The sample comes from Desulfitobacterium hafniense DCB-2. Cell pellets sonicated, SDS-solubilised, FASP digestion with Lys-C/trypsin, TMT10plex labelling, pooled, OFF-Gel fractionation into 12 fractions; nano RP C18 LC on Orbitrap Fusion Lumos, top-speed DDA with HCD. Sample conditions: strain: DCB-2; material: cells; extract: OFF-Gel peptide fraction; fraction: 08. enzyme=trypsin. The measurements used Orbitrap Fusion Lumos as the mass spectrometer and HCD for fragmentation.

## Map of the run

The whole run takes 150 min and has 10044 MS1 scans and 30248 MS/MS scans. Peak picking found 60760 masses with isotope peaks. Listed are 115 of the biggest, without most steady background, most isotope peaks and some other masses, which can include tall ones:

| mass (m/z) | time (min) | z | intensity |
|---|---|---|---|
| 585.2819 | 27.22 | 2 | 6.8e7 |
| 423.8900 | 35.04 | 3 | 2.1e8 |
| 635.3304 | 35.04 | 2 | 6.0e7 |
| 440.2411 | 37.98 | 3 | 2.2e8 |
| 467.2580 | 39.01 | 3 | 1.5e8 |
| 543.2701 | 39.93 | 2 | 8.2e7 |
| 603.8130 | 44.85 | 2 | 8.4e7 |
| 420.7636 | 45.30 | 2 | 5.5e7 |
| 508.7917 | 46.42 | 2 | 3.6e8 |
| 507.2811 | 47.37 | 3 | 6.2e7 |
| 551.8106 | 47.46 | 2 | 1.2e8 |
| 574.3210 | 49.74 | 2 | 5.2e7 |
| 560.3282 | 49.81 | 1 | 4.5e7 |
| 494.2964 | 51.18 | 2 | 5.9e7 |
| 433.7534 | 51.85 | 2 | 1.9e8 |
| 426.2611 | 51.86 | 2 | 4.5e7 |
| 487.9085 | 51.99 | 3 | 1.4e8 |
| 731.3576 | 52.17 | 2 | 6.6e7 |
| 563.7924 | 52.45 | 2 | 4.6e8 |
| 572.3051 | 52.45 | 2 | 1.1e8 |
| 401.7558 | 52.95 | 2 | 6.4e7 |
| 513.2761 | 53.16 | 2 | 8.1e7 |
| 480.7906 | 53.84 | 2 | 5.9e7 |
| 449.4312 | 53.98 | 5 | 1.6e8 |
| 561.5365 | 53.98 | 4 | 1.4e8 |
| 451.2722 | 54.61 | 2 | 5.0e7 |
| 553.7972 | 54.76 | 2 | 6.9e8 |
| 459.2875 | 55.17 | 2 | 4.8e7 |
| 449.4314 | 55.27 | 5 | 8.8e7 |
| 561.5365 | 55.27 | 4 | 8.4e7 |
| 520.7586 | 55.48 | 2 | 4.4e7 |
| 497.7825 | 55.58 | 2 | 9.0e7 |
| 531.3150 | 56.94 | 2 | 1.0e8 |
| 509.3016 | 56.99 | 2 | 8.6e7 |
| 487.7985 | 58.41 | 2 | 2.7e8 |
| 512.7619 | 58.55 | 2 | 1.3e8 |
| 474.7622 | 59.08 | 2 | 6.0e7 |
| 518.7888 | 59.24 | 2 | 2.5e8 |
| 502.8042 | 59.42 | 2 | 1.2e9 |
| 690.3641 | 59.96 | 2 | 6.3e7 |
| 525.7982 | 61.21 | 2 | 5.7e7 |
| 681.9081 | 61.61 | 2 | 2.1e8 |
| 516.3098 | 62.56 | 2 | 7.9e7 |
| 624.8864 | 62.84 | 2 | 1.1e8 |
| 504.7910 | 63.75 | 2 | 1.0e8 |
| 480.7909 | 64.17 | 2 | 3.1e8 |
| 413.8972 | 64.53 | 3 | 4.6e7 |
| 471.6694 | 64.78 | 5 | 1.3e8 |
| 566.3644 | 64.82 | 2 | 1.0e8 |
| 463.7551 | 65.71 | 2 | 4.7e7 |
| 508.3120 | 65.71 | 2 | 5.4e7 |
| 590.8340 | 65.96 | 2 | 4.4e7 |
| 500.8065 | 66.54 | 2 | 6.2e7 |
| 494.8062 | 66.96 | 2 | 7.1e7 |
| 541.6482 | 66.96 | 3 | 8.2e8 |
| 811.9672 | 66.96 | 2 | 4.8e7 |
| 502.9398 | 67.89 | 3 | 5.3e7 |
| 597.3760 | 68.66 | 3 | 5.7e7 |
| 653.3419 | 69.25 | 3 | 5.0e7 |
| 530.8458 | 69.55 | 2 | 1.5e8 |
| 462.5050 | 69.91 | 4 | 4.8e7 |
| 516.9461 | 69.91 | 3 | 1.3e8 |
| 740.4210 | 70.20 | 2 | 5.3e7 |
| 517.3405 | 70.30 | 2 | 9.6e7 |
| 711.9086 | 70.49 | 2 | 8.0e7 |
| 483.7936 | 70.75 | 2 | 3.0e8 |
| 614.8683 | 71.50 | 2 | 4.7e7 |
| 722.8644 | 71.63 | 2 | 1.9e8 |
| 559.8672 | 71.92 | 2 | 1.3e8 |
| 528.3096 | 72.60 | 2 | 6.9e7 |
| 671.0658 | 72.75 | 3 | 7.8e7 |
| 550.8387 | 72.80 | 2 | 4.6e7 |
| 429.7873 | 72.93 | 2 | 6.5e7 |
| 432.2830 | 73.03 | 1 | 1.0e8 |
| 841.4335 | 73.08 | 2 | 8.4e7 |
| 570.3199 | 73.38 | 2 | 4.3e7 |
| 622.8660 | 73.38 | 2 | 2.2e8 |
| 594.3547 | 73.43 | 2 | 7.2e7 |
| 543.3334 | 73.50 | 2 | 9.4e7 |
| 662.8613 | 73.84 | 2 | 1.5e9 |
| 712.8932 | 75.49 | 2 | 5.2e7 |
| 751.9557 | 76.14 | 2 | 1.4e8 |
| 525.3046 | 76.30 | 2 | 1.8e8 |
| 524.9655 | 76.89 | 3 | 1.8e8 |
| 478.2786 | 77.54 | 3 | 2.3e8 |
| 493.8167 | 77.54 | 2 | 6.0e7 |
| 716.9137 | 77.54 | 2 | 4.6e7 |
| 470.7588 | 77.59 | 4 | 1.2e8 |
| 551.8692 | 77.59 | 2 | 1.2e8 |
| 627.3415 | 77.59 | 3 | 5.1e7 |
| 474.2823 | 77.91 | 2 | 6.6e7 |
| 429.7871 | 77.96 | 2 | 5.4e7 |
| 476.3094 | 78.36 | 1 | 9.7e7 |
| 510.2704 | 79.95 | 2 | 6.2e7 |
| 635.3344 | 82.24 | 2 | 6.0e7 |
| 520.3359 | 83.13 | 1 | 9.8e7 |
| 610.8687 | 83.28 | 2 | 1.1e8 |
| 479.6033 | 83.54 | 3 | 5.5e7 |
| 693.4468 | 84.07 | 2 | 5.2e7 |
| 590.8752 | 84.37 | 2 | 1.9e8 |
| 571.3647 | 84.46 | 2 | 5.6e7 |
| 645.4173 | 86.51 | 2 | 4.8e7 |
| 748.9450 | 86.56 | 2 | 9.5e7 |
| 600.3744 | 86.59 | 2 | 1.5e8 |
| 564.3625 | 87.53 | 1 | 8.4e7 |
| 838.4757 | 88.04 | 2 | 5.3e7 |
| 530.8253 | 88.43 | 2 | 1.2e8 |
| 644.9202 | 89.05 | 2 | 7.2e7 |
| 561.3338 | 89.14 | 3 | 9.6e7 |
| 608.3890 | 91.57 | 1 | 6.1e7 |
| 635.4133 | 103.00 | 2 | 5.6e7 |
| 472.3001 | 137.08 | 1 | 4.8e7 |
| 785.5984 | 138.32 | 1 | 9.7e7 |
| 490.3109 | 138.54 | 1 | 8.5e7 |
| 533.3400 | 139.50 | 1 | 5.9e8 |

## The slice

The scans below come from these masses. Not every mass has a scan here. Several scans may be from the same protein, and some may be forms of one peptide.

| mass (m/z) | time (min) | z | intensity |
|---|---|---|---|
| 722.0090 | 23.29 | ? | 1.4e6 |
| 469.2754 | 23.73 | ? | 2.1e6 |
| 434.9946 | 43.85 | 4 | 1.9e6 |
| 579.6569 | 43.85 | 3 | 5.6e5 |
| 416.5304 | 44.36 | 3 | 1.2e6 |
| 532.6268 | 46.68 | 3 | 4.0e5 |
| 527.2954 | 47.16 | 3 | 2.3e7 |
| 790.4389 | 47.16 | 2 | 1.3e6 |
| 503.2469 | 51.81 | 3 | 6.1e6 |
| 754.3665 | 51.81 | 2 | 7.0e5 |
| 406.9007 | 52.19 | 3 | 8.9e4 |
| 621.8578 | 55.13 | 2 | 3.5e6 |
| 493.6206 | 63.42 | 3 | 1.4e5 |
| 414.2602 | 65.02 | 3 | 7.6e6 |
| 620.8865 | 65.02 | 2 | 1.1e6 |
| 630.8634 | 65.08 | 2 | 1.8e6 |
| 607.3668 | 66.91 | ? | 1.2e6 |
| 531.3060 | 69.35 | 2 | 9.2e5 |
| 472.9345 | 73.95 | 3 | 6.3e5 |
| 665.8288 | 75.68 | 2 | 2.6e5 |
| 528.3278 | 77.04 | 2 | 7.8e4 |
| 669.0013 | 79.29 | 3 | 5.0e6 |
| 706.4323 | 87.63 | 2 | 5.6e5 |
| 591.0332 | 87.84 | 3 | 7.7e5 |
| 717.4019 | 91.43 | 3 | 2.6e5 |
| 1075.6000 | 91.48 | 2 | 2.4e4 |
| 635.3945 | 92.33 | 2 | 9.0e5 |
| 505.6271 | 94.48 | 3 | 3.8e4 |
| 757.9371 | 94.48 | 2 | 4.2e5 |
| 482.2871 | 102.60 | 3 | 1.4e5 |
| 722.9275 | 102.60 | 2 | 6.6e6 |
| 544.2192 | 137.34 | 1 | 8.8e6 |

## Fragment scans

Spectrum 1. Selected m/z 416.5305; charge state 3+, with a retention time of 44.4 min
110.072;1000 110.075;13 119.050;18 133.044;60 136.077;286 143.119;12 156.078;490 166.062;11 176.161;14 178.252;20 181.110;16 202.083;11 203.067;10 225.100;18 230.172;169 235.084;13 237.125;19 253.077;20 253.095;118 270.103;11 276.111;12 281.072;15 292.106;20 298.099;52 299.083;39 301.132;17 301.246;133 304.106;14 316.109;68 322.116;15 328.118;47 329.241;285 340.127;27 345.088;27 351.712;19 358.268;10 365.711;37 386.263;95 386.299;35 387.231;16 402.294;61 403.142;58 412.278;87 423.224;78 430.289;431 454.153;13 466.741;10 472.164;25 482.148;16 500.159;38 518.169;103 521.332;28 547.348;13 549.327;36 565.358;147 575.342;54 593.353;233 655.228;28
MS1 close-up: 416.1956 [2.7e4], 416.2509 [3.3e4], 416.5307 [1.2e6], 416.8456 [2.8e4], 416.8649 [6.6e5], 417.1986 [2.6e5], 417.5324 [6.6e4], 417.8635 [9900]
Peptide call: [TMT6plex]-VTYHDSC[Carbamidomethyl]H
Probability correct: 0.99
Protein: 4Fe-4S ferredoxin-type domain-containing protein (Dhaf_3083, B8G045)
Annotation:
ion	m/z
Imm-H	110.072
y1	156.078
b2	430.289
Imm-Y	136.077
b1	329.241
b3	593.353
intact tag	230.172
a3	565.358
a1	301.246
HD internal	253.095
y4	518.169
b2-H2O	412.278
b5^2+	423.224
y2	316.109
a2	402.294
Imm-C(cam)	133.044
y3	403.142
b3-H2O	575.342
y2-H2O	298.099
y5^2+	328.118
y4-H2O	500.159
b4^2+	365.711
y5	655.228
HDS internal	340.127
HD-CO internal	225.100
YH internal	301.132
HDS-H2O internal	322.116
DS internal	203.067
b6^2+	466.741

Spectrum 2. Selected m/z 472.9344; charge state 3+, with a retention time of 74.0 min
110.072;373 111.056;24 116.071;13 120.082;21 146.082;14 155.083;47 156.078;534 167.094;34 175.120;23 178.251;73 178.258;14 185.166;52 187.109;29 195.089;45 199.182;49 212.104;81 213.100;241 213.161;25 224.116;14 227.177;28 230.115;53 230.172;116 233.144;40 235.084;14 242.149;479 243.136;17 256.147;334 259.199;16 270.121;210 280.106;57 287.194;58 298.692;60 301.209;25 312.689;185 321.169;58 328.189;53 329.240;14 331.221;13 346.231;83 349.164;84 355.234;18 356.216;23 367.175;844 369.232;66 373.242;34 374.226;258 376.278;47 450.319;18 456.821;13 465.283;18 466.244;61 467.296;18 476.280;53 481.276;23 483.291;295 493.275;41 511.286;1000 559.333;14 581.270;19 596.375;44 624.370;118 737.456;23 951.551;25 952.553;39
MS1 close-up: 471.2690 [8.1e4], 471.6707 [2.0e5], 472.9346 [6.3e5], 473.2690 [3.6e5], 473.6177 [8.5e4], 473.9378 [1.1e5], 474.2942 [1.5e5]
Peptide call: [TMT6plex]-GSHLLVDVPGGH
Probability correct: 0.99
Protein: Molybdopterin molybdenumtransferase (Dhaf_4098, B8FTL5)
Annotation:
ion	m/z
b3	511.286
y4	367.175
y1	156.078
Imm-H	110.072
b3^2+	256.147
a3	483.291
b2	374.226
y2	213.100
y3	270.121
b4^2+	312.689
b4	624.370
intact tag	230.172
y4-H2O	349.164
a2	346.231
PGG internal	212.104
b5^2+	369.232
y5	466.244
b1	287.194
LVD internal	328.189
b7^2+	476.280
LV-CO internal	185.166
LL-CO internal	199.182
PG internal	155.083
y2-H2O	195.089
a4	596.375
b3-H2O	493.275
LL internal	227.177
b7	951.551
LV internal	213.161
b2-H2O	356.216
b5	737.456
y6	581.270
a1	259.199

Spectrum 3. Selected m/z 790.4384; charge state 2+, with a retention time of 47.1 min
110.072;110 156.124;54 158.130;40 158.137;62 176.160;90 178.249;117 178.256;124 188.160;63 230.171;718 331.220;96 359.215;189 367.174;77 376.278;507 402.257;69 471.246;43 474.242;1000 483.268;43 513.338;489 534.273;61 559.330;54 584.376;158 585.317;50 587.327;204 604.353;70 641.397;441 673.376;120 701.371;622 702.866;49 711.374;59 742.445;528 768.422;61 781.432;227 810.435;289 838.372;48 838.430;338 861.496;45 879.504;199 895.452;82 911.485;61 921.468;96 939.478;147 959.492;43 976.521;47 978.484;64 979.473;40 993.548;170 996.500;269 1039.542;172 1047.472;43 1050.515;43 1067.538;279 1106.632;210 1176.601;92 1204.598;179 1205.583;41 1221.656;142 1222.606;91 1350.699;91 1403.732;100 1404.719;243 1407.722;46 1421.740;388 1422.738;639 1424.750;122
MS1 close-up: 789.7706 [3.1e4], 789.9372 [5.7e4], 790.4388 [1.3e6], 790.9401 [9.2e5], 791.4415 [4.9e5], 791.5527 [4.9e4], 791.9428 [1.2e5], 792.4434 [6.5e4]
Peptide call: [TMT6plex]-EDLNHTGAHK[TMT6plex]
Probability correct: 0.99
Protein: Tryptophan synthase beta chain (trpB, B8FVH6)
Annotation:
ion	m/z
b2	474.242
intact tag	230.171
b4	701.371
y5	742.445
y1	376.278
y2	513.338
y4	641.397
b5	838.430
a5	810.435
b8	1067.538
b7	996.500
prec-H2O^2+	781.432
y8	1106.632
b3	587.327
y6	879.504
b1	359.215
b9	1204.598
a8	1039.542
y7	993.548
y3	584.376
b6	939.478
y9	1221.656
a4	673.376
Imm-H	110.072
a1	331.220
b6-H2O	921.468
a9	1176.601
HTGA internal	367.174
b7-H2O	978.484
b8^2+	534.273
a6	911.485
a3	559.330
y7-NH3	976.521
y6-H2O	861.496
b8-NH3	1050.515
b7-NH3	979.473

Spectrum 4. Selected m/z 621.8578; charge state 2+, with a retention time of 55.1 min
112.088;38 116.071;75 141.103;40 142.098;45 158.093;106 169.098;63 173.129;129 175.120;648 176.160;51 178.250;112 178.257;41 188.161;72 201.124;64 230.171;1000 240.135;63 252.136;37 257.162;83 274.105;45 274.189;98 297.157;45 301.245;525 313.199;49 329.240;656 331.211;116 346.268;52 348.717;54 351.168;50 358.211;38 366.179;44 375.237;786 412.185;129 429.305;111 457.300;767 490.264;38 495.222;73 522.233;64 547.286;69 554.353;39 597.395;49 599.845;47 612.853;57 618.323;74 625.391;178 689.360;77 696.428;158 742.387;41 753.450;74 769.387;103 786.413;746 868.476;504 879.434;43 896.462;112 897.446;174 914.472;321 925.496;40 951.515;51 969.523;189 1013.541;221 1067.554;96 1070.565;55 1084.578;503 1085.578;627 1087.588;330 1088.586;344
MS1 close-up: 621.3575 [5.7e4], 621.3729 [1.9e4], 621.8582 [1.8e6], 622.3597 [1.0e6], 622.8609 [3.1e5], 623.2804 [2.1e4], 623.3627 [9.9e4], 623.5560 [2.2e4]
Peptide call: [TMT6plex]-VQPAAGDTVR
Probability correct: 0.99
Protein: Nucleotide-binding protein Dhaf_3127 (Dhaf_3127, B8G089)
Annotation:
ion	m/z
intact tag	230.171
y3	375.237
b2	457.300
y8	786.413
b1	329.240
y1	175.120
a1	301.245
b7	868.476
y9	914.472
b8	969.523
b4	625.391
y9-NH3	897.446
b5	696.428
TV-CO internal	173.129
PAAGD internal	412.185
y9-H2O	896.462
a2	429.305
y1-NH3	158.093
y8-NH3	769.387
y2	274.189
y2-NH3	257.162
y7	689.360
b6	753.450
y6	618.323
y5	547.286
TV internal	201.124
PA internal	169.098
PAA internal	240.135
prec-H2O^2+	612.853
b8-H2O	951.515
a4	597.395
QPA internal	297.157
GDT internal	274.105
PA-CO internal	141.103
b3	554.353
y3-NH3	358.211
y4	490.264
Imm-R-NH3	112.088

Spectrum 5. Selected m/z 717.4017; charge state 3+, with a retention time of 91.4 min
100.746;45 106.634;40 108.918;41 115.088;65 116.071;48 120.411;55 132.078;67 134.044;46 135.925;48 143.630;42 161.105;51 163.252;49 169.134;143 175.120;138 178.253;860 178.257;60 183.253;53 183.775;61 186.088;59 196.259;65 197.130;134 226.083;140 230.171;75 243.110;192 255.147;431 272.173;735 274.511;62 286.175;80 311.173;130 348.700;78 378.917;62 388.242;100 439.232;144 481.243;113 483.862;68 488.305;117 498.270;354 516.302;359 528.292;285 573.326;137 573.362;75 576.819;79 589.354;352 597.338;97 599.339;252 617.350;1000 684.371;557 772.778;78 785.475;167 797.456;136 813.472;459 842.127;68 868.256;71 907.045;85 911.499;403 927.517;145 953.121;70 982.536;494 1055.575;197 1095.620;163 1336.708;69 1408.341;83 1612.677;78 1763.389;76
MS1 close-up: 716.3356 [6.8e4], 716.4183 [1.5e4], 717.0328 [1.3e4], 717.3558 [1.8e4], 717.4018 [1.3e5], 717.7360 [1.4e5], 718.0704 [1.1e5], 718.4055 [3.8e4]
Peptide call: [TMT6plex]-GTQTPVNQLANISVPEPR
Probability correct: 0.99
Protein: Ribosome-recycling factor (frr, B8FRG2)
Annotation:
ion	m/z
b4	617.350
y2	272.173
y6	684.371
y9	982.536
b6	813.472
y2-NH3	255.147
y8	911.499
b3	516.302
y4	498.270
a4	589.354
b4-H2O	599.339
b8	1055.575
NQ internal	243.110
a6	785.475
y10	1095.620
b7	927.517
PVNQ internal	439.232
PV-CO internal	169.134
y1	175.120
y7	797.456
PV internal	197.130
PVN internal	311.173
a3	488.305
y4-NH3	481.243
b2	388.242
y5	597.338
intact tag	230.171
b11-NH3	1336.708
AN internal	186.088

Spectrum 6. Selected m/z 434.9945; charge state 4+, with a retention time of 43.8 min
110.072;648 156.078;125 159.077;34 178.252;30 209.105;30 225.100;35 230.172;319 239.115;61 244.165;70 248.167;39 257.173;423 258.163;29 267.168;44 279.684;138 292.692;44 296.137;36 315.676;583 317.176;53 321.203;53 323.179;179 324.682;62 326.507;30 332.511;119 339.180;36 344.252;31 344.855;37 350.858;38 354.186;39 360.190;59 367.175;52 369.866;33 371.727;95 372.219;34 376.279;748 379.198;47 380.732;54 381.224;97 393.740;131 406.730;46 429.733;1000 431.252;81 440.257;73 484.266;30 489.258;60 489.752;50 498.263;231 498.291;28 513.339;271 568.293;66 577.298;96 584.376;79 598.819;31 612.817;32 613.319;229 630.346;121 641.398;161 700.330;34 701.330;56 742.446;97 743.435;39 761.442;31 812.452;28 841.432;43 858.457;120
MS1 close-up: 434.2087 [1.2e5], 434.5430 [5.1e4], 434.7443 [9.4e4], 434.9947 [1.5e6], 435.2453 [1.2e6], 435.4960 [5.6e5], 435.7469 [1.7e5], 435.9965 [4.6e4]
Compared with scan 3, this peptide measures about 157.09 Da heavier. Recurring here: that scan's y1, y2, y3, y4 and y5. Moved by the same mass, divided by the ion's charge: scan 3's b4 to 858.457 (b5 here), b8^2+ to 612.817 (b9^2+ here).
Peptide call: [TMT6plex]-REDLN[Deamidated]HTGAHK[TMT6plex]
Probability correct: 0.99
Protein: Tryptophan synthase beta chain (trpB, B8FVH6)
Annotation:
ion	m/z
b5^2+	429.733
y1	376.279
Imm-H	110.072
b3^2+	315.676
y2^2+	257.173
intact tag	230.172
y2	513.339
b6^2+	498.263
b3-NH3	613.319
y4	641.398
b3	630.346
b5	858.457
b6^3+	332.511
y5	742.446
b8^2+	577.298
y5^2+	371.727
y6-H2O^2+	431.252
y3	584.376
y6^2+	440.257
b8-H2O^2+	568.293
HT internal	239.115
b6-H2O^2+	489.258
y4^2+	321.203
HTGA internal	367.175
b6-NH3^2+	489.752
y3^2+	292.692
b5-NH3	841.432
b4	743.435
HTG internal	296.137
TG internal	159.077
b4^2+	372.219
b9^2+	612.817
AH internal	209.105
b2^2+	258.163
b2-NH3	498.291

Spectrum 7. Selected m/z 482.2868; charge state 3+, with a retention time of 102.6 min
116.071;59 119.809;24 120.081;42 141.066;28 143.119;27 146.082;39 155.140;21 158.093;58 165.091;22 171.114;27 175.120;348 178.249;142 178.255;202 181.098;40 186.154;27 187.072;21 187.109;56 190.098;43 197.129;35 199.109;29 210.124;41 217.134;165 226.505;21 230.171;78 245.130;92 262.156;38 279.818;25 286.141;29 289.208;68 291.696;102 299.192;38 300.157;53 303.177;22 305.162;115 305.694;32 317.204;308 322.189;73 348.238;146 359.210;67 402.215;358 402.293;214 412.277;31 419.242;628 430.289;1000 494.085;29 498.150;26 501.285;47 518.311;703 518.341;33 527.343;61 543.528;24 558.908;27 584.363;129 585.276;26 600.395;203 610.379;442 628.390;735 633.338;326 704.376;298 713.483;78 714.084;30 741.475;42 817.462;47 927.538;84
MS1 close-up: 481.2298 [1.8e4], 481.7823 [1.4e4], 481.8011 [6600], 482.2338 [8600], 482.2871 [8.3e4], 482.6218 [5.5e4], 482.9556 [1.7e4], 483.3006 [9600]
Peptide call: [TMT6plex]-SLPTIADVPFR
Probability correct: 0.99
Protein: 4Fe-4S ferredoxin-type domain-containing protein (Dhaf_3083, B8G045)
Annotation:
ion	m/z
b2	430.289
b4	628.390
y4	518.311
y3	419.242
b4-H2O	610.379
y3-NH3	402.215
y1	175.120
y5	633.338
b1	317.204
y6	704.376
a2	402.293
a4	600.395
PF-CO internal	217.134
y2-NH3	305.162
PF internal	245.130
b7	927.538
intact tag	230.171
a5	713.483
y2	322.189
a1	289.208
b3	527.343
y1-NH3	158.093
IAD internal	300.157
y4-NH3	501.285
y7	817.462
Imm-F	120.081
b5	741.475
y3^2+	210.124
PT-H2O internal	181.098
VP internal	197.129
b2-H2O	412.277
PT internal	199.109
ADV internal	286.141
PT-CO internal	171.114
AD internal	187.072

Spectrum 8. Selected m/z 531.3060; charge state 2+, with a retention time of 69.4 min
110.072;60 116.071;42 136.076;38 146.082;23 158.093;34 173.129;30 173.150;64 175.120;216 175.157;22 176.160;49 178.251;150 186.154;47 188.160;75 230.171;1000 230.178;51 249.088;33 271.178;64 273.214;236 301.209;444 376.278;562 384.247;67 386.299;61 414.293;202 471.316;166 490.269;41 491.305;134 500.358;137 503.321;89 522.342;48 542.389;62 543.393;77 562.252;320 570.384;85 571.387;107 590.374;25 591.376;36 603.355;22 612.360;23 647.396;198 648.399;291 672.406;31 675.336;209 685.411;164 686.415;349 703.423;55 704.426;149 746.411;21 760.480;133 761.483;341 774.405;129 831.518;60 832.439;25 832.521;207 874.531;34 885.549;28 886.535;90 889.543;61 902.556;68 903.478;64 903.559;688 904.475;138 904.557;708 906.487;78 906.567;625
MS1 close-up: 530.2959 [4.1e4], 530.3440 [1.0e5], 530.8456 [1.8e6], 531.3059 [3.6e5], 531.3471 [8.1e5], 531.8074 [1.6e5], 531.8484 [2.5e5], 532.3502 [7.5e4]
Peptide call: [TMT6plex]-C[Carbamidomethyl]GDIVLR
Probability correct: 0.65
Alternative assignments: none of these - 0.35
Protein: Molybdopterin molybdenumtransferase (Dhaf_4098, B8FTL5), if the peptide is right
Annotation:
ion	m/z
intact tag	230.171
b3	562.252
y1	175.120
b4	675.336
y4	500.358
b5	774.405
y2-NH3	271.178
y1-NH3	158.093
y6	672.406
a5	746.411

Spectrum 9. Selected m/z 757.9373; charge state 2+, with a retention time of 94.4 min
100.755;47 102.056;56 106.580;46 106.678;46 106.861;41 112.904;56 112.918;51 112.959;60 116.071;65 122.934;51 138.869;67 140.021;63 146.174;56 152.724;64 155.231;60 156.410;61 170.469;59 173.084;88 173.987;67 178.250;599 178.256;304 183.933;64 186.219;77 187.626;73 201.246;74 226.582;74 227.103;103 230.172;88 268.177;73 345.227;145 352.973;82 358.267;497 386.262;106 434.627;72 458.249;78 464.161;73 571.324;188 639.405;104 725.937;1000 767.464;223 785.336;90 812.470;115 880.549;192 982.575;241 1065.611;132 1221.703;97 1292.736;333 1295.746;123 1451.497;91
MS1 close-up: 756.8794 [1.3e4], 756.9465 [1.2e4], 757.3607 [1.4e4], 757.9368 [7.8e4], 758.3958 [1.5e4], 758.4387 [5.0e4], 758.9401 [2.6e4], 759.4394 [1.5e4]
Peptide call: [TMT6plex]-GVM[Oxidation]GLQIPEIGR
Probability correct: 0.90
Protein: HAD-superfamily hydrolase, subfamily IA, variant 1 (Dhaf_1082, B8FZR8)
Annotation:
ion	m/z
prec-CH4SO^2+	725.937
a2	358.267
y9	982.575
b6-CH4SO	767.464
b7-CH4SO	880.549
y5	571.324
y3	345.227
y10-CH4SO	1065.611
y7	812.470
b2	386.262
b5-CH4SO	639.405
intact tag	230.172
Imm-E	102.056

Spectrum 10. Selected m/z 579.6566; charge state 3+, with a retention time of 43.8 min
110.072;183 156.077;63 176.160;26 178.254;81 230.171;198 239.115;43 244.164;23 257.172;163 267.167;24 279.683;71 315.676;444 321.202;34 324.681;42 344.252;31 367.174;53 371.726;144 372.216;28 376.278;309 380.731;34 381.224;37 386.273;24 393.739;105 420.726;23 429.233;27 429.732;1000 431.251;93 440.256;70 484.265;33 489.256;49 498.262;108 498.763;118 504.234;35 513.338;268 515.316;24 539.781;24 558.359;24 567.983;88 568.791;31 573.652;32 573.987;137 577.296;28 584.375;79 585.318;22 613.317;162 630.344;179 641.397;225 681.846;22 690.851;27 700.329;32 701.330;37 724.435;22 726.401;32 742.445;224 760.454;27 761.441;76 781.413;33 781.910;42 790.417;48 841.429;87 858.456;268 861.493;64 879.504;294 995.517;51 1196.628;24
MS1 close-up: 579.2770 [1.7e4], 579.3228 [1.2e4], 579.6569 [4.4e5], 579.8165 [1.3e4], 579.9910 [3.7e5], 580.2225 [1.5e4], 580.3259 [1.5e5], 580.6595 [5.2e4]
The same neutral mass as scan 6, at another charge and at about the same time. The peaks in common include that scan's y2, y2^2+, y3, y4, y4^2+, y5, y5^2+ and y6^2+.
Peptide call: [TMT6plex]-REDLN[Deamidated]HTGAHK[TMT6plex]
Probability correct: 0.99
Protein: Tryptophan synthase beta chain (trpB, B8FVH6)
Annotation:
ion	m/z
b5^2+	429.732
b3^2+	315.676
y1	376.278
y6	879.504
y2	513.338
b5	858.456
y4	641.397
y5	742.445
intact tag	230.171
Imm-H	110.072
b3	630.344
y2^2+	257.172
b3-NH3	613.317
y5^2+	371.726
b6^2+ M+1	498.763
b6^2+	498.262
y6-H2O^2+	431.251
b5-NH3	841.429
y3	584.375
y6^2+	440.256
y6-H2O	861.493
HTGA internal	367.174
b6	995.517
b6-H2O^2+	489.256
HT internal	239.115
y4^2+	321.202
b4-NH3	726.401
prec-H2O^3+	573.652
b8^2+	577.296
b4^2+	372.216
b1	386.273
b2	515.316
b7-H2O^2+	539.781
b5-H2O^2+	420.726
y5-H2O	724.435

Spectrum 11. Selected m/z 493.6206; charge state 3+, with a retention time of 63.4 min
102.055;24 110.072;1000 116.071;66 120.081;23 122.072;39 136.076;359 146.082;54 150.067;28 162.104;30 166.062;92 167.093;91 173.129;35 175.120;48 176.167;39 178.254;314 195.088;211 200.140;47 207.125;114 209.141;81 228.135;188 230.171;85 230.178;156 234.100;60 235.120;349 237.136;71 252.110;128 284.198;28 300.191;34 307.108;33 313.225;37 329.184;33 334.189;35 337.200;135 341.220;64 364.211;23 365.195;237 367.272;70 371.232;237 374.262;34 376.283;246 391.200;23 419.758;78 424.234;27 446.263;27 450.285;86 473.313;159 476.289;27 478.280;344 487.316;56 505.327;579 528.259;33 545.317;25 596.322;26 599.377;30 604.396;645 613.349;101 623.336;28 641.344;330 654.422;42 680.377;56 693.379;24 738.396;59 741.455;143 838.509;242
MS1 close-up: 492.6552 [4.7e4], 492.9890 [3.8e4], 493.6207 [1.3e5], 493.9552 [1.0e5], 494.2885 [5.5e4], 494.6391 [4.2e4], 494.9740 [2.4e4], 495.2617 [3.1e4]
Peptide call: HGGILYPHVEK[TMT6plex]
Probability correct: 0.99
Protein: HAD-superfamily hydrolase, subfamily IA, variant 1 (Dhaf_1082, B8FZR8)
Annotation:
ion	m/z
Imm-H	110.072
y3	604.396
y2	505.327
Imm-Y	136.076
PH internal	235.120
b5	478.280
b6	641.344
y1	376.283
y5	838.509
b4	365.195
y4^2+	371.232
b2	195.088
GGI internal	228.135
y4	741.455
a4	337.200
b3	252.110
PH-CO internal	207.125
a6	613.349
a2	167.093
a5	450.285
intact tag	230.171
HV-CO internal	209.141
y5^2+	419.758
HV internal	237.136
GGIL internal	341.220
b3-H2O	234.100
b7	738.396
y2-H2O	487.316
PHV internal	334.189
GIL internal	284.198
b6-H2O	623.336
Imm-E	102.055

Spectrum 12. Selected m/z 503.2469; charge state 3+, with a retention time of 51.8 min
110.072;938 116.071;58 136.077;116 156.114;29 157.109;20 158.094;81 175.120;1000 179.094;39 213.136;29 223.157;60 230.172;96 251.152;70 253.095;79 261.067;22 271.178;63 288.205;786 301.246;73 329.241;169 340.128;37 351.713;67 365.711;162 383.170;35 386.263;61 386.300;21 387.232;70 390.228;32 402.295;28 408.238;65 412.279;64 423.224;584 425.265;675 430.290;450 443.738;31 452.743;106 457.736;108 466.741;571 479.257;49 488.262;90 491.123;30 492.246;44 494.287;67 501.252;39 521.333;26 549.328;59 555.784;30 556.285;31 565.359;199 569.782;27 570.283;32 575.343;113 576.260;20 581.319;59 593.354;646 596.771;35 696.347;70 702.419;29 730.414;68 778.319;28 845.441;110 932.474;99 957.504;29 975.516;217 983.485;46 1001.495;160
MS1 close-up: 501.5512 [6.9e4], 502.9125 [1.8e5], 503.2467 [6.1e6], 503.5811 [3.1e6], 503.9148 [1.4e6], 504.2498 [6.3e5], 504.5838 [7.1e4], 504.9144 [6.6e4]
Relative to scan 1, this peptide measures about 260.15 Da heavier. Shared peaks include scan 1's b1, b2, b3, b4^2+, b5^2+ and b6^2+. Shifted by that mass: scan 1's y2 to 576.260 (y4 here), y4 to 778.319 (y6 here).
Peptide call: [TMT6plex]-VTYHDSC[Trioxidation]HLR
Probability correct: 0.90
Protein: 4Fe-4S ferredoxin-type domain-containing protein (Dhaf_3083, B8G045)
Annotation:
ion	m/z
y1	175.120
Imm-H	110.072
y2	288.205
y3	425.265
b3	593.354
b5^2+	423.224
b6^2+	466.741
b2	430.290
a3	565.359
b1	329.241
b4^2+	365.711
Imm-Y	136.077
b3-H2O	575.343
b5	845.441
b6-H2O^2+	457.736
b6	932.474
intact tag	230.172
y1-NH3	158.094
HD internal	253.095
a1	301.246
HL internal	251.152
b4	730.414
y3-NH3	408.238
b2-H2O	412.279
y2-NH3	271.178
HL-CO internal	223.157
HDS internal	340.128
HDSC[Trioxidation] internal	491.123
a4	702.419
y3^2+	213.136
y6	778.319
a2	402.295
y4	576.260
y1-H2O	157.109

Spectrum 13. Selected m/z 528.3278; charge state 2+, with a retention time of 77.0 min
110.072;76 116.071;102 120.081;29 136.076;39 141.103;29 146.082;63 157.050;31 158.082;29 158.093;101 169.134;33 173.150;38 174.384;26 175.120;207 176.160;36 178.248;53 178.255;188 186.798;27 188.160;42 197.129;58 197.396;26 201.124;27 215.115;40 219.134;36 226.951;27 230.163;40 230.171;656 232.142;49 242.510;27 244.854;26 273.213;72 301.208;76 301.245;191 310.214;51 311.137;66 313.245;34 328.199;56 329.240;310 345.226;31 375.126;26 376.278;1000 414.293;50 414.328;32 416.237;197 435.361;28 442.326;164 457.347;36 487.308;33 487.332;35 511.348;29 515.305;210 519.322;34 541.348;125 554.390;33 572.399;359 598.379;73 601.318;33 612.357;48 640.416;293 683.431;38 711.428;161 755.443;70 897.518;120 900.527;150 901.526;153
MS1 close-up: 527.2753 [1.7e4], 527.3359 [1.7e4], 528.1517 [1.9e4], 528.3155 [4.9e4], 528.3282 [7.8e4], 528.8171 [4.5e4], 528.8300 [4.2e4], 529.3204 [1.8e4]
Peptide call: [TMT6plex]-ADVPVLGR
Probability correct: 0.99
Protein: Phage protein (Dhaf_1414, B8FNU5)
Annotation:
ion	m/z
intact tag	230.171
y6	640.416
b3	515.305
y1	175.120
b2	416.237
b5	711.428
y5	541.348
y1-NH3	158.093
b1	301.208
a1	273.213
y7	755.443
y3-NH3	328.199
PVL internal	310.214
y2	232.142
b4	612.357
y2-NH3	215.115
a5	683.431
prec-H2O^2+	519.322
a3	487.308
y3	345.226

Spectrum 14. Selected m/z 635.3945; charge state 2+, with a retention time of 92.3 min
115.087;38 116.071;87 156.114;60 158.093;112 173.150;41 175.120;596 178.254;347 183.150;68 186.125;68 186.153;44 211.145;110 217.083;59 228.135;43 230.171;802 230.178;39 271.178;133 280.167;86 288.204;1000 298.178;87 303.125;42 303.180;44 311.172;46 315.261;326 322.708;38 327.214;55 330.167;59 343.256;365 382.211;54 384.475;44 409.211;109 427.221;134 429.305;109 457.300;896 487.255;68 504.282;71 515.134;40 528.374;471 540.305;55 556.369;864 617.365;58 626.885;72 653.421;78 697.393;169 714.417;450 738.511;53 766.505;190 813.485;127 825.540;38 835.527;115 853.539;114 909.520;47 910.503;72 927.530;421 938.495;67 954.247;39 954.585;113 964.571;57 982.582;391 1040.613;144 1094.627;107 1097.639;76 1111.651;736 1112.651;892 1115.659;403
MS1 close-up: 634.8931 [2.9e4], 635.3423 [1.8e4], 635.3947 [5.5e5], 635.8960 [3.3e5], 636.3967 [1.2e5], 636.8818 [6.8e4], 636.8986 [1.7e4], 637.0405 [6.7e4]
Peptide call: [TMT6plex]-LNVPLSEIR
Probability correct: 0.99
Protein: Endonuclease MutS2 (mutS2, B8G0M9)
Annotation:
ion	m/z
y2	288.204
b2	457.300
b3	556.369
intact tag	230.171
y1	175.120
a3	528.374
y6	714.417
y8	927.530
b7	982.582
b1	343.256
a1	315.261
b5	766.505
y6-NH3	697.393
PLSE internal	427.221
y2-NH3	271.178
y7	813.485
b6-H2O	835.527
b6	853.539
a7	954.585
y1-NH3	158.093
PL internal	211.145
a2	429.305
PLS internal	298.178
PLS-H2O internal	280.167
b4	653.421
prec-NH3^2+	626.885
y8-NH3	910.503
y4	504.282
y4-NH3	487.255
PL-CO internal	183.150
SE internal	217.083
LSE internal	330.167
y5	617.365
b7-H2O	964.571
PLSEI internal	540.305
a5	738.511
y8-H2O	909.520
NVP internal	311.172
a6	825.540

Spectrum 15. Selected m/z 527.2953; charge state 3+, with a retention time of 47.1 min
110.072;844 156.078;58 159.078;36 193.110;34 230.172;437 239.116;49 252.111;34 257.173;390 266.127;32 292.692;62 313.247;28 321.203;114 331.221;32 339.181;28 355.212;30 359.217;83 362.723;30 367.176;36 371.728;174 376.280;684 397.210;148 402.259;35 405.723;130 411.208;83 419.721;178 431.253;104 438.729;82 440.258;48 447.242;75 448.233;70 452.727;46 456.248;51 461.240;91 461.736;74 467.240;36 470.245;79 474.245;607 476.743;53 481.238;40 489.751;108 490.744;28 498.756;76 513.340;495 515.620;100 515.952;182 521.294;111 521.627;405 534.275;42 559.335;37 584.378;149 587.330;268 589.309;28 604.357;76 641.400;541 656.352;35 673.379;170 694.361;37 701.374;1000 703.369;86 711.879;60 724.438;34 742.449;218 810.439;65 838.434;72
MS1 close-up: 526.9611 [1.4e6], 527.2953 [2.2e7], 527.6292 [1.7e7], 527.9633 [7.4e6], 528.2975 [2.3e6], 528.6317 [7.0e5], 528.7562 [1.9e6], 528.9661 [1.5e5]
The same neutral mass as scan 3, at another charge and at about the same time. The peaks in common include scan 3's b4, b5, b8^2+, y1, y2, y3, y4 and y5.
Peptide call: [TMT6plex]-EDLNHTGAHK[TMT6plex]
Probability correct: 0.99
Protein: Tryptophan synthase beta chain (trpB, B8FVH6)
Annotation:
ion	m/z
b4	701.374
Imm-H	110.072
y1	376.280
b2	474.245
y4	641.400
y2	513.340
intact tag	230.172
y2^2+	257.173
b3	587.330
y5	742.449
b5^2+	419.721
y5^2+	371.728
a4	673.379
y3	584.378
y4^2+	321.203
prec-H2O^3+	521.294
b7-H2O^2+	489.751
y6-H2O^2+	431.253
b6-H2O^2+	461.240
b1	359.217
b5-NH3^2+	411.208
b6^2+	470.245
b7^2+	498.756
b6-NH3^2+	461.736
b5	838.434
a5	810.439
y3^2+	292.692
HT internal	239.116
y6^2+	440.258
b8^2+	534.275
a3	559.335
HTGA internal	367.176
TG internal	159.078
y5-H2O	724.438
NH internal	252.111
GAH internal	266.127
a1	331.221
y5-H2O^2+	362.723

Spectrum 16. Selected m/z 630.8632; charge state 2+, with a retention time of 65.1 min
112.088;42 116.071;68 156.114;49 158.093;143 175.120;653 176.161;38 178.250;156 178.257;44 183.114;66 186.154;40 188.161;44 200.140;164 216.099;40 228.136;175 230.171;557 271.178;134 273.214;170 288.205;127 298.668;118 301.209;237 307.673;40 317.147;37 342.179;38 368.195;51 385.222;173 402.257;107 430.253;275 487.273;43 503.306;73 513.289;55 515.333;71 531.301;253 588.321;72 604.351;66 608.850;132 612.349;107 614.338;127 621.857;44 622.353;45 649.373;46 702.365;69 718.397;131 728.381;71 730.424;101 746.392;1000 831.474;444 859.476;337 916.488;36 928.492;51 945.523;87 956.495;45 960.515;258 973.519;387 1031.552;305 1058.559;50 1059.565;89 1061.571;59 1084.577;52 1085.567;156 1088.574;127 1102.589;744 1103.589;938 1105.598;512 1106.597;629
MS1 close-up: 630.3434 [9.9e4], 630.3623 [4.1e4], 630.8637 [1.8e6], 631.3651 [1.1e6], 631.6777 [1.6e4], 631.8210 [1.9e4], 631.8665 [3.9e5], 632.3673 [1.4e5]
Peptide call: [TMT6plex]-AETTNLNIR
Probability correct: 0.99
Protein: Addiction module antitoxin, RelB/DinJ family (Dhaf_2025, B8FRE7)
Annotation:
ion	m/z
b5	746.392
y1	175.120
intact tag	230.171
y7	831.474
b7	973.519
b6	859.476
b2	430.253
y8	960.515
b3	531.301
b1	301.209
NL internal	228.136
y3-NH3	385.222
a1	273.214
NL-CO internal	200.140
y1-NH3	158.093
y2-NH3	271.178
a5	718.397
y2	288.205
b4-H2O	614.338
y5-NH3	612.349
a2	402.257
y6	730.424
a7	945.523
a3	503.306
b5-H2O	728.381
y4	515.333
b3-H2O	513.289
b7-NH3	956.495
prec-NH3^2+	622.353
prec-H2O^2+	621.857
Imm-R-NH3	112.088
TN internal	216.099
NLN internal	342.179
TTN internal	317.147

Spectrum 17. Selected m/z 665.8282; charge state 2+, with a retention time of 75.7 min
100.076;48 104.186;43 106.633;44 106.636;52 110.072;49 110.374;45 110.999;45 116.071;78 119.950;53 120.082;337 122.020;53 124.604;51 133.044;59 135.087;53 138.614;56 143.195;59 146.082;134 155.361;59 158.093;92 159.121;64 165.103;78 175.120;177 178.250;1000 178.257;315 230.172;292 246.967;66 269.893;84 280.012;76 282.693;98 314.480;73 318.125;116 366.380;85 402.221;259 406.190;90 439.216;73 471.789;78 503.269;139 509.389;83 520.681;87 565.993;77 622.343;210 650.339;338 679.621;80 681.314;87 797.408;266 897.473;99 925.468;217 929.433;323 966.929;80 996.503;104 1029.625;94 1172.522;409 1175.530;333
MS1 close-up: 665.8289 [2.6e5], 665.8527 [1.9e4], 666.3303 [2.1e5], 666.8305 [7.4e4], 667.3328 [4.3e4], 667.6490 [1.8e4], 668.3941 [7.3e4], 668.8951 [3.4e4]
Peptide call: [TMT6plex]-GDTFFQAC[Carbamidomethyl]R
Probability correct: 0.99
Protein: Class II aldolase/adducin family protein (Dhaf_3420, B8FPK6)
Annotation:
ion	m/z
b4	650.339
Imm-F	120.082
y7	929.433
intact tag	230.172
b5	797.408
b2	402.221
b6	925.468
a4	622.343
y1	175.120
b3	503.269
y2-NH3	318.125
b7	996.503
a6	897.473
y1-NH3	158.093
y3	406.190
y5	681.314
Imm-C(cam)	133.044

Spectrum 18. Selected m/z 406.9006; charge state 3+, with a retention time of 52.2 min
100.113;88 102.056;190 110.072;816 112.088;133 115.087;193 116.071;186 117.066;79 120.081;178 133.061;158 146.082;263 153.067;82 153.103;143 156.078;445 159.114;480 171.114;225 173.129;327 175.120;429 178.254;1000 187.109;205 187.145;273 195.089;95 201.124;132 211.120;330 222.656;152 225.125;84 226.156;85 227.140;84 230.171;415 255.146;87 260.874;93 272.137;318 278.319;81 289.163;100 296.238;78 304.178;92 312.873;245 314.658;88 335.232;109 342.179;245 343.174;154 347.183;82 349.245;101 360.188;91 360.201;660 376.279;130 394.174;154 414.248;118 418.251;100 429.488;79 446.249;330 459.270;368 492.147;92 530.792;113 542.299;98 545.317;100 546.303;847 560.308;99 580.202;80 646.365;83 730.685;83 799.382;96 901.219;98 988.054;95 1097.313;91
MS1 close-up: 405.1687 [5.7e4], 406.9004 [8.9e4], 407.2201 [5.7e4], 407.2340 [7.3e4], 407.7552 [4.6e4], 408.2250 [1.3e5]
Peptide call: not identified

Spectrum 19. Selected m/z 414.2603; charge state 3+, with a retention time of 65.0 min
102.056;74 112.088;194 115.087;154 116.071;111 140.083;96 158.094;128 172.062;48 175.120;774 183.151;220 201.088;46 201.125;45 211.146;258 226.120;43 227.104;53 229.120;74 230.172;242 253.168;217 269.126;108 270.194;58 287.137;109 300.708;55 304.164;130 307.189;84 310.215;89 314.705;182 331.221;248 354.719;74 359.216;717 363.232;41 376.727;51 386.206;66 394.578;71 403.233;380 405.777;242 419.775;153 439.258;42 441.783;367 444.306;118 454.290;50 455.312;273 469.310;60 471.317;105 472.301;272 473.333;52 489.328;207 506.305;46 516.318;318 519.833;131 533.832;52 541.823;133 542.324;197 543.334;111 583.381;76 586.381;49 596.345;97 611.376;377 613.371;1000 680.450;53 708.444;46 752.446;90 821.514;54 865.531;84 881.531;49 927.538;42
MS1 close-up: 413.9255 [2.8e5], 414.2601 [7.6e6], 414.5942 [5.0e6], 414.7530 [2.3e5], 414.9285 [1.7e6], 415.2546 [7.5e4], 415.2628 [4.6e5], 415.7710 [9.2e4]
Peptide call: [TMT6plex]-EIRPLVER
Probability correct: 0.99
Protein: Endonuclease MutS2 (mutS2, B8G0M9)
Annotation:
ion	m/z
y5	613.371
y1	175.120
b1	359.216
y3	403.233
b3-NH3	611.376
y7^2+	441.783
y4	516.318
b2	472.301
PL internal	211.146
a1	331.221
intact tag	230.172
PL-CO internal	183.151
Imm-R-NH3	112.088
b3^2+	314.705
b5^2+	419.775
y2	304.164
y1-NH3	158.094
a2	444.306
y2-NH3	287.137
y5-NH3	596.345
y6-NH3	752.446
PLV internal	310.215
y7-NH3	865.531
y5^2+	307.189
b4-NH3^2+	354.719
VE internal	229.120
Imm-E	102.056
y3-NH3	386.206
b6^2+	469.310
IR internal	270.194
b5-NH3	821.514
b7^2+	533.832
y6-NH3^2+	376.727
b2-H2O	454.290
VE-CO internal	201.125
PLVE internal	439.258
b4^2+	363.232

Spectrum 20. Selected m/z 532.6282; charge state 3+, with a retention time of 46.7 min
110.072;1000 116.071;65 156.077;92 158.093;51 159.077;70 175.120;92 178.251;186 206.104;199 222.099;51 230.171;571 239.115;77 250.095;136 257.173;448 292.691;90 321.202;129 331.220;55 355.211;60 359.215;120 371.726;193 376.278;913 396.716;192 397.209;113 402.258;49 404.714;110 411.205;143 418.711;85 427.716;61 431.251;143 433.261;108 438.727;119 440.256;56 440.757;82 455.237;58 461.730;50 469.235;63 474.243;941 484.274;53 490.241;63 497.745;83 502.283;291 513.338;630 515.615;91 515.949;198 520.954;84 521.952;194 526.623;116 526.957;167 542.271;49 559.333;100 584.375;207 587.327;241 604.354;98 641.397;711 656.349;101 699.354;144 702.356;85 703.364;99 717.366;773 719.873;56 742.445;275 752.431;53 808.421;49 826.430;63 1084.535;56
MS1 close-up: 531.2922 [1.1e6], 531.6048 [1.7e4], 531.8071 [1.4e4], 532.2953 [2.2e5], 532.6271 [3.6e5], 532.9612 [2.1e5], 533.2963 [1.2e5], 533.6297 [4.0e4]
Peptide call: unassigned

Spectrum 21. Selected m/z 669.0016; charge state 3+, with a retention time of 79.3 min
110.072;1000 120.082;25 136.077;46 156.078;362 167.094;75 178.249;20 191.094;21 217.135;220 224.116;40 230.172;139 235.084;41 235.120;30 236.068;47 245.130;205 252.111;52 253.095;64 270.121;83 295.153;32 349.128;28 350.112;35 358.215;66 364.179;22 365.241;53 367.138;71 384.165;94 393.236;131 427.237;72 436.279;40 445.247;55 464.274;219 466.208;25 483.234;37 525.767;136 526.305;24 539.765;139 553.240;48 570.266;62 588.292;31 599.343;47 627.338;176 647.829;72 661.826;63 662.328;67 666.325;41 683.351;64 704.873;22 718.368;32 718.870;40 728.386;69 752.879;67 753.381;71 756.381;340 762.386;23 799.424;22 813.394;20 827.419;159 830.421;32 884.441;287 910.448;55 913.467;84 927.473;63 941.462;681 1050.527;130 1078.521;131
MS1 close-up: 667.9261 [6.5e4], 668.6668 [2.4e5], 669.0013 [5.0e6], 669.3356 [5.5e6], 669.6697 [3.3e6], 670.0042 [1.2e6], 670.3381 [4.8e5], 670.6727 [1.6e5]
Peptide call: [TMT6plex]-YAYEAGGHPFLSVNNH
Probability correct: 0.99
Protein: Putative aminopeptidase (Dhaf_2391, B8FTI6)
Annotation:
ion	m/z
Imm-H	110.072
b7	941.462
y1	156.078
b4	756.381
b6	884.441
PF-CO internal	217.135
b2	464.274
PF internal	245.130
b3	627.338
b5	827.419
b8^2+	539.765
intact tag	230.172
b1	393.236
b8	1078.521
a8	1050.527
y3	384.165
a7	913.467
y2	270.121
y3-NH3	367.138
b12-H2O^2+ M+1	753.381
a4	728.386
b10^2+ M+1	662.328
b12-H2O^2+	752.879
PFL internal	358.215
y2-NH3	253.095
y6	683.351
b10^2+	661.826
y8	927.473
y5	570.266
y8-NH3	910.448
PFLS internal	445.247
a1	365.241
y2-H2O	252.111
y5-NH3	553.240
a3	599.343
Imm-Y	136.077
y6-NH3	666.325
b11^2+ M+1	718.870
a2	436.279
y4	483.234
y7	830.421
b11^2+	718.368
b9^2+	588.292
HP internal	235.120
y4-NH3	466.208
Imm-F	120.082
a5	799.424
y7-NH3	813.394

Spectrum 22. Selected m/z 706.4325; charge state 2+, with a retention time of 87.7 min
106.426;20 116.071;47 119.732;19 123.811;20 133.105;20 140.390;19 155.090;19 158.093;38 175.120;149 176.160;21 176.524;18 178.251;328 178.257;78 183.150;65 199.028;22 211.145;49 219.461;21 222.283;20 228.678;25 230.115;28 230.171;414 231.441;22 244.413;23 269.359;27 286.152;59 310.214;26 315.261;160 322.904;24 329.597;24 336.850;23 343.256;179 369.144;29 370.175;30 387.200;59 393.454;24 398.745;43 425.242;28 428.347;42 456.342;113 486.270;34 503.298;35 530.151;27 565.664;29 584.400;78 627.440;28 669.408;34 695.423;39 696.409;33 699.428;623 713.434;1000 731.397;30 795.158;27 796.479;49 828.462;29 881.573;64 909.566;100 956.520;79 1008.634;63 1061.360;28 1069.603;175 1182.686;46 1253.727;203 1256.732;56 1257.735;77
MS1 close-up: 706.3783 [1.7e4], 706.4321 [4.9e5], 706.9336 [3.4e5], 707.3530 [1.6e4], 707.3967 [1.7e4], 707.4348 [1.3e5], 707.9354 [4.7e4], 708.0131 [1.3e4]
Peptide call: [TMT6plex]-ILQDPIVTQR
Probability correct: 0.99
Protein: Endonuclease MutS2 (mutS2, B8G0M9)
Annotation:
ion	m/z
y6	713.434
b4	699.428
intact tag	230.171
b1	343.256
y9	1069.603
a1	315.261
y1	175.120
b2	456.342
b6	909.566
y8	956.520
b3	584.400
PI-CO internal	183.150
a6	881.573
b7	1008.634
y3-NH3	387.200
y2-NH3	286.152
b5	796.479
PI internal	211.145
a2	428.347
y6-H2O	695.423
y1-NH3	158.093
y4	503.298
y4-NH3	486.270
y6-NH3	696.409
y7	828.462
DPIV internal	425.242
TQ internal	230.115
PIV internal	310.214

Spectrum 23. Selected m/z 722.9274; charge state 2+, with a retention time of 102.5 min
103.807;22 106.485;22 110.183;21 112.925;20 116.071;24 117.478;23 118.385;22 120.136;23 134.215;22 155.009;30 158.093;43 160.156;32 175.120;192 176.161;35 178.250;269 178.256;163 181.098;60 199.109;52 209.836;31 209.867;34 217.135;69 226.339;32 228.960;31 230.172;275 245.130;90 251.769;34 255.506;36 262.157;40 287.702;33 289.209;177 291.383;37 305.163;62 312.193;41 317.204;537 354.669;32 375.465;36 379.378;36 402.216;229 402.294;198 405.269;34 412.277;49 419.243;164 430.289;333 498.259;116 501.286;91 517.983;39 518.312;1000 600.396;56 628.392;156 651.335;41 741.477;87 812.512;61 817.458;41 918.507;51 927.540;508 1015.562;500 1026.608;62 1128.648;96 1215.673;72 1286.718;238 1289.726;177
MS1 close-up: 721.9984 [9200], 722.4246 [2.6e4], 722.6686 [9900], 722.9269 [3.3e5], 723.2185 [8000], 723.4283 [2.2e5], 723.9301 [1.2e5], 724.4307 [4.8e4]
Same neutral mass as scan 7, at another charge and at about the same time. The peaks in common include that scan's b2, b4, b5, b7, y1, y3, y4 and y7.
Peptide call: [TMT6plex]-SLPTIADVPFR
Probability correct: 0.99
Protein: 4Fe-4S ferredoxin-type domain-containing protein (Dhaf_3083, B8G045)
Annotation:
ion	m/z
y4	518.312
b1	317.204
b7	927.540
y9	1015.562
b2	430.289
intact tag	230.172
y3-NH3	402.216
a2	402.294
y1	175.120
a1	289.209
y3	419.243
b4	628.392
PTIAD internal	498.259
y10	1128.648
y4-NH3	501.286
PF internal	245.130
b5	741.477
PF-CO internal	217.135
b8	1026.608
y2-NH3	305.163
b6	812.512
PT-H2O internal	181.098
a4	600.396
PT internal	199.109
y8	918.507
b2-H2O	412.277
y1-NH3	158.093
y7	817.458
LPT internal	312.193

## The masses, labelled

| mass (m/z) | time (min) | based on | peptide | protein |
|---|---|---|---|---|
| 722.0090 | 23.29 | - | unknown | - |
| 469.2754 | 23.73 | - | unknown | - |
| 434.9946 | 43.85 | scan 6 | [TMT6plex]-REDLN[Deamidated]HTGAHK[TMT6plex] | trpB |
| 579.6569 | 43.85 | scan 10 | [TMT6plex]-REDLN[Deamidated]HTGAHK[TMT6plex] | trpB |
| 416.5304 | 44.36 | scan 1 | [TMT6plex]-VTYHDSC[Carbamidomethyl]H | 4Fe-4S ferredoxin-type domain-containing protein (B8G045) |
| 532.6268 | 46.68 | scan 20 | unknown | - |
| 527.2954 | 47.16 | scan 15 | [TMT6plex]-EDLNHTGAHK[TMT6plex] | trpB |
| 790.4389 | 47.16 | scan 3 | [TMT6plex]-EDLNHTGAHK[TMT6plex] | trpB |
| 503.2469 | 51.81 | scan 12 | [TMT6plex]-VTYHDSC[Trioxidation]HLR | 4Fe-4S ferredoxin-type domain-containing protein (B8G045) |
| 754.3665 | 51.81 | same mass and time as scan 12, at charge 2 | [TMT6plex]-VTYHDSC[Trioxidation]HLR | 4Fe-4S ferredoxin-type domain-containing protein (B8G045) |
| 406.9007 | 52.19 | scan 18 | unknown | - |
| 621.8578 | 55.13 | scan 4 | [TMT6plex]-VQPAAGDTVR | Dhaf_3127 |
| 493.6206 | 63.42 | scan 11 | HGGILYPHVEK[TMT6plex] | HAD-superfamily hydrolase, subfamily IA, variant 1 (B8FZR8) |
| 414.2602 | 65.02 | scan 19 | [TMT6plex]-EIRPLVER | mutS2 |
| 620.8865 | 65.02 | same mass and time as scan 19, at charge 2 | [TMT6plex]-EIRPLVER | mutS2 |
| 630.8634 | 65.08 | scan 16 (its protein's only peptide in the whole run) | [TMT6plex]-AETTNLNIR | Addiction module antitoxin, RelB/DinJ family (B8FRE7) (rests on one peptide) |
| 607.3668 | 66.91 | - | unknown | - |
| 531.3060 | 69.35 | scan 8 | [TMT6plex]-C[Carbamidomethyl]GDIVLR (uncertain) | Molybdopterin molybdenumtransferase (B8FTL5), if the peptide is right |
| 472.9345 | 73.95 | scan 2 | [TMT6plex]-GSHLLVDVPGGH | Molybdopterin molybdenumtransferase (B8FTL5) |
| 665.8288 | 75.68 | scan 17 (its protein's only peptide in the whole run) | [TMT6plex]-GDTFFQAC[Carbamidomethyl]R | Class II aldolase/adducin family protein (B8FPK6) (rests on one peptide) |
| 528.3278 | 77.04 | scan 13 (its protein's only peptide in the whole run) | [TMT6plex]-ADVPVLGR | Phage protein (B8FNU5) (rests on one peptide) |
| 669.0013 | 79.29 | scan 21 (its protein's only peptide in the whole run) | [TMT6plex]-YAYEAGGHPFLSVNNH | Putative aminopeptidase (B8FTI6) (rests on one peptide) |
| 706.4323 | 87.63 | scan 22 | [TMT6plex]-ILQDPIVTQR | mutS2 |
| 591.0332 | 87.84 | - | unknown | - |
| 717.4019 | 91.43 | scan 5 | [TMT6plex]-GTQTPVNQLANISVPEPR | frr |
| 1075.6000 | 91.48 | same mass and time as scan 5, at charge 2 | [TMT6plex]-GTQTPVNQLANISVPEPR | frr |
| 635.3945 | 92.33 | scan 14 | [TMT6plex]-LNVPLSEIR | mutS2 |
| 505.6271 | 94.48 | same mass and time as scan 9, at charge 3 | [TMT6plex]-GVM[Oxidation]GLQIPEIGR | HAD-superfamily hydrolase, subfamily IA, variant 1 (B8FZR8) |
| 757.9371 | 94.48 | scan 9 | [TMT6plex]-GVM[Oxidation]GLQIPEIGR | HAD-superfamily hydrolase, subfamily IA, variant 1 (B8FZR8) |
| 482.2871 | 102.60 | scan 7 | [TMT6plex]-SLPTIADVPFR | 4Fe-4S ferredoxin-type domain-containing protein (B8G045) |
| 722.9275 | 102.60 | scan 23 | [TMT6plex]-SLPTIADVPFR | 4Fe-4S ferredoxin-type domain-containing protein (B8G045) |
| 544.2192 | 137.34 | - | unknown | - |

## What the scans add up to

- Scans 1, 7, 12 and 23: 3 peptides of 4Fe-4S ferredoxin-type domain-containing protein (Dhaf_3083, B8G045). These scans cover residues 447-457 and 605-614 of its 717 residues.
- Scans 3, 6, 10 and 15: 2 peptides of Tryptophan synthase beta chain (trpB, B8FVH6). These scans cover residues 84-94 of its 399 residues.
- Scans 9 and 11: 2 peptides of HAD-superfamily hydrolase, subfamily IA, variant 1 (Dhaf_1082, B8FZR8). These scans cover residues 63-74 and 103-113 of its 225 residues.
- Scans 14, 19 and 22: 3 peptides of Endonuclease MutS2 (mutS2, B8G0M9). These scans cover residues 72-79, 183-192 and 674-682 of its 789 residues.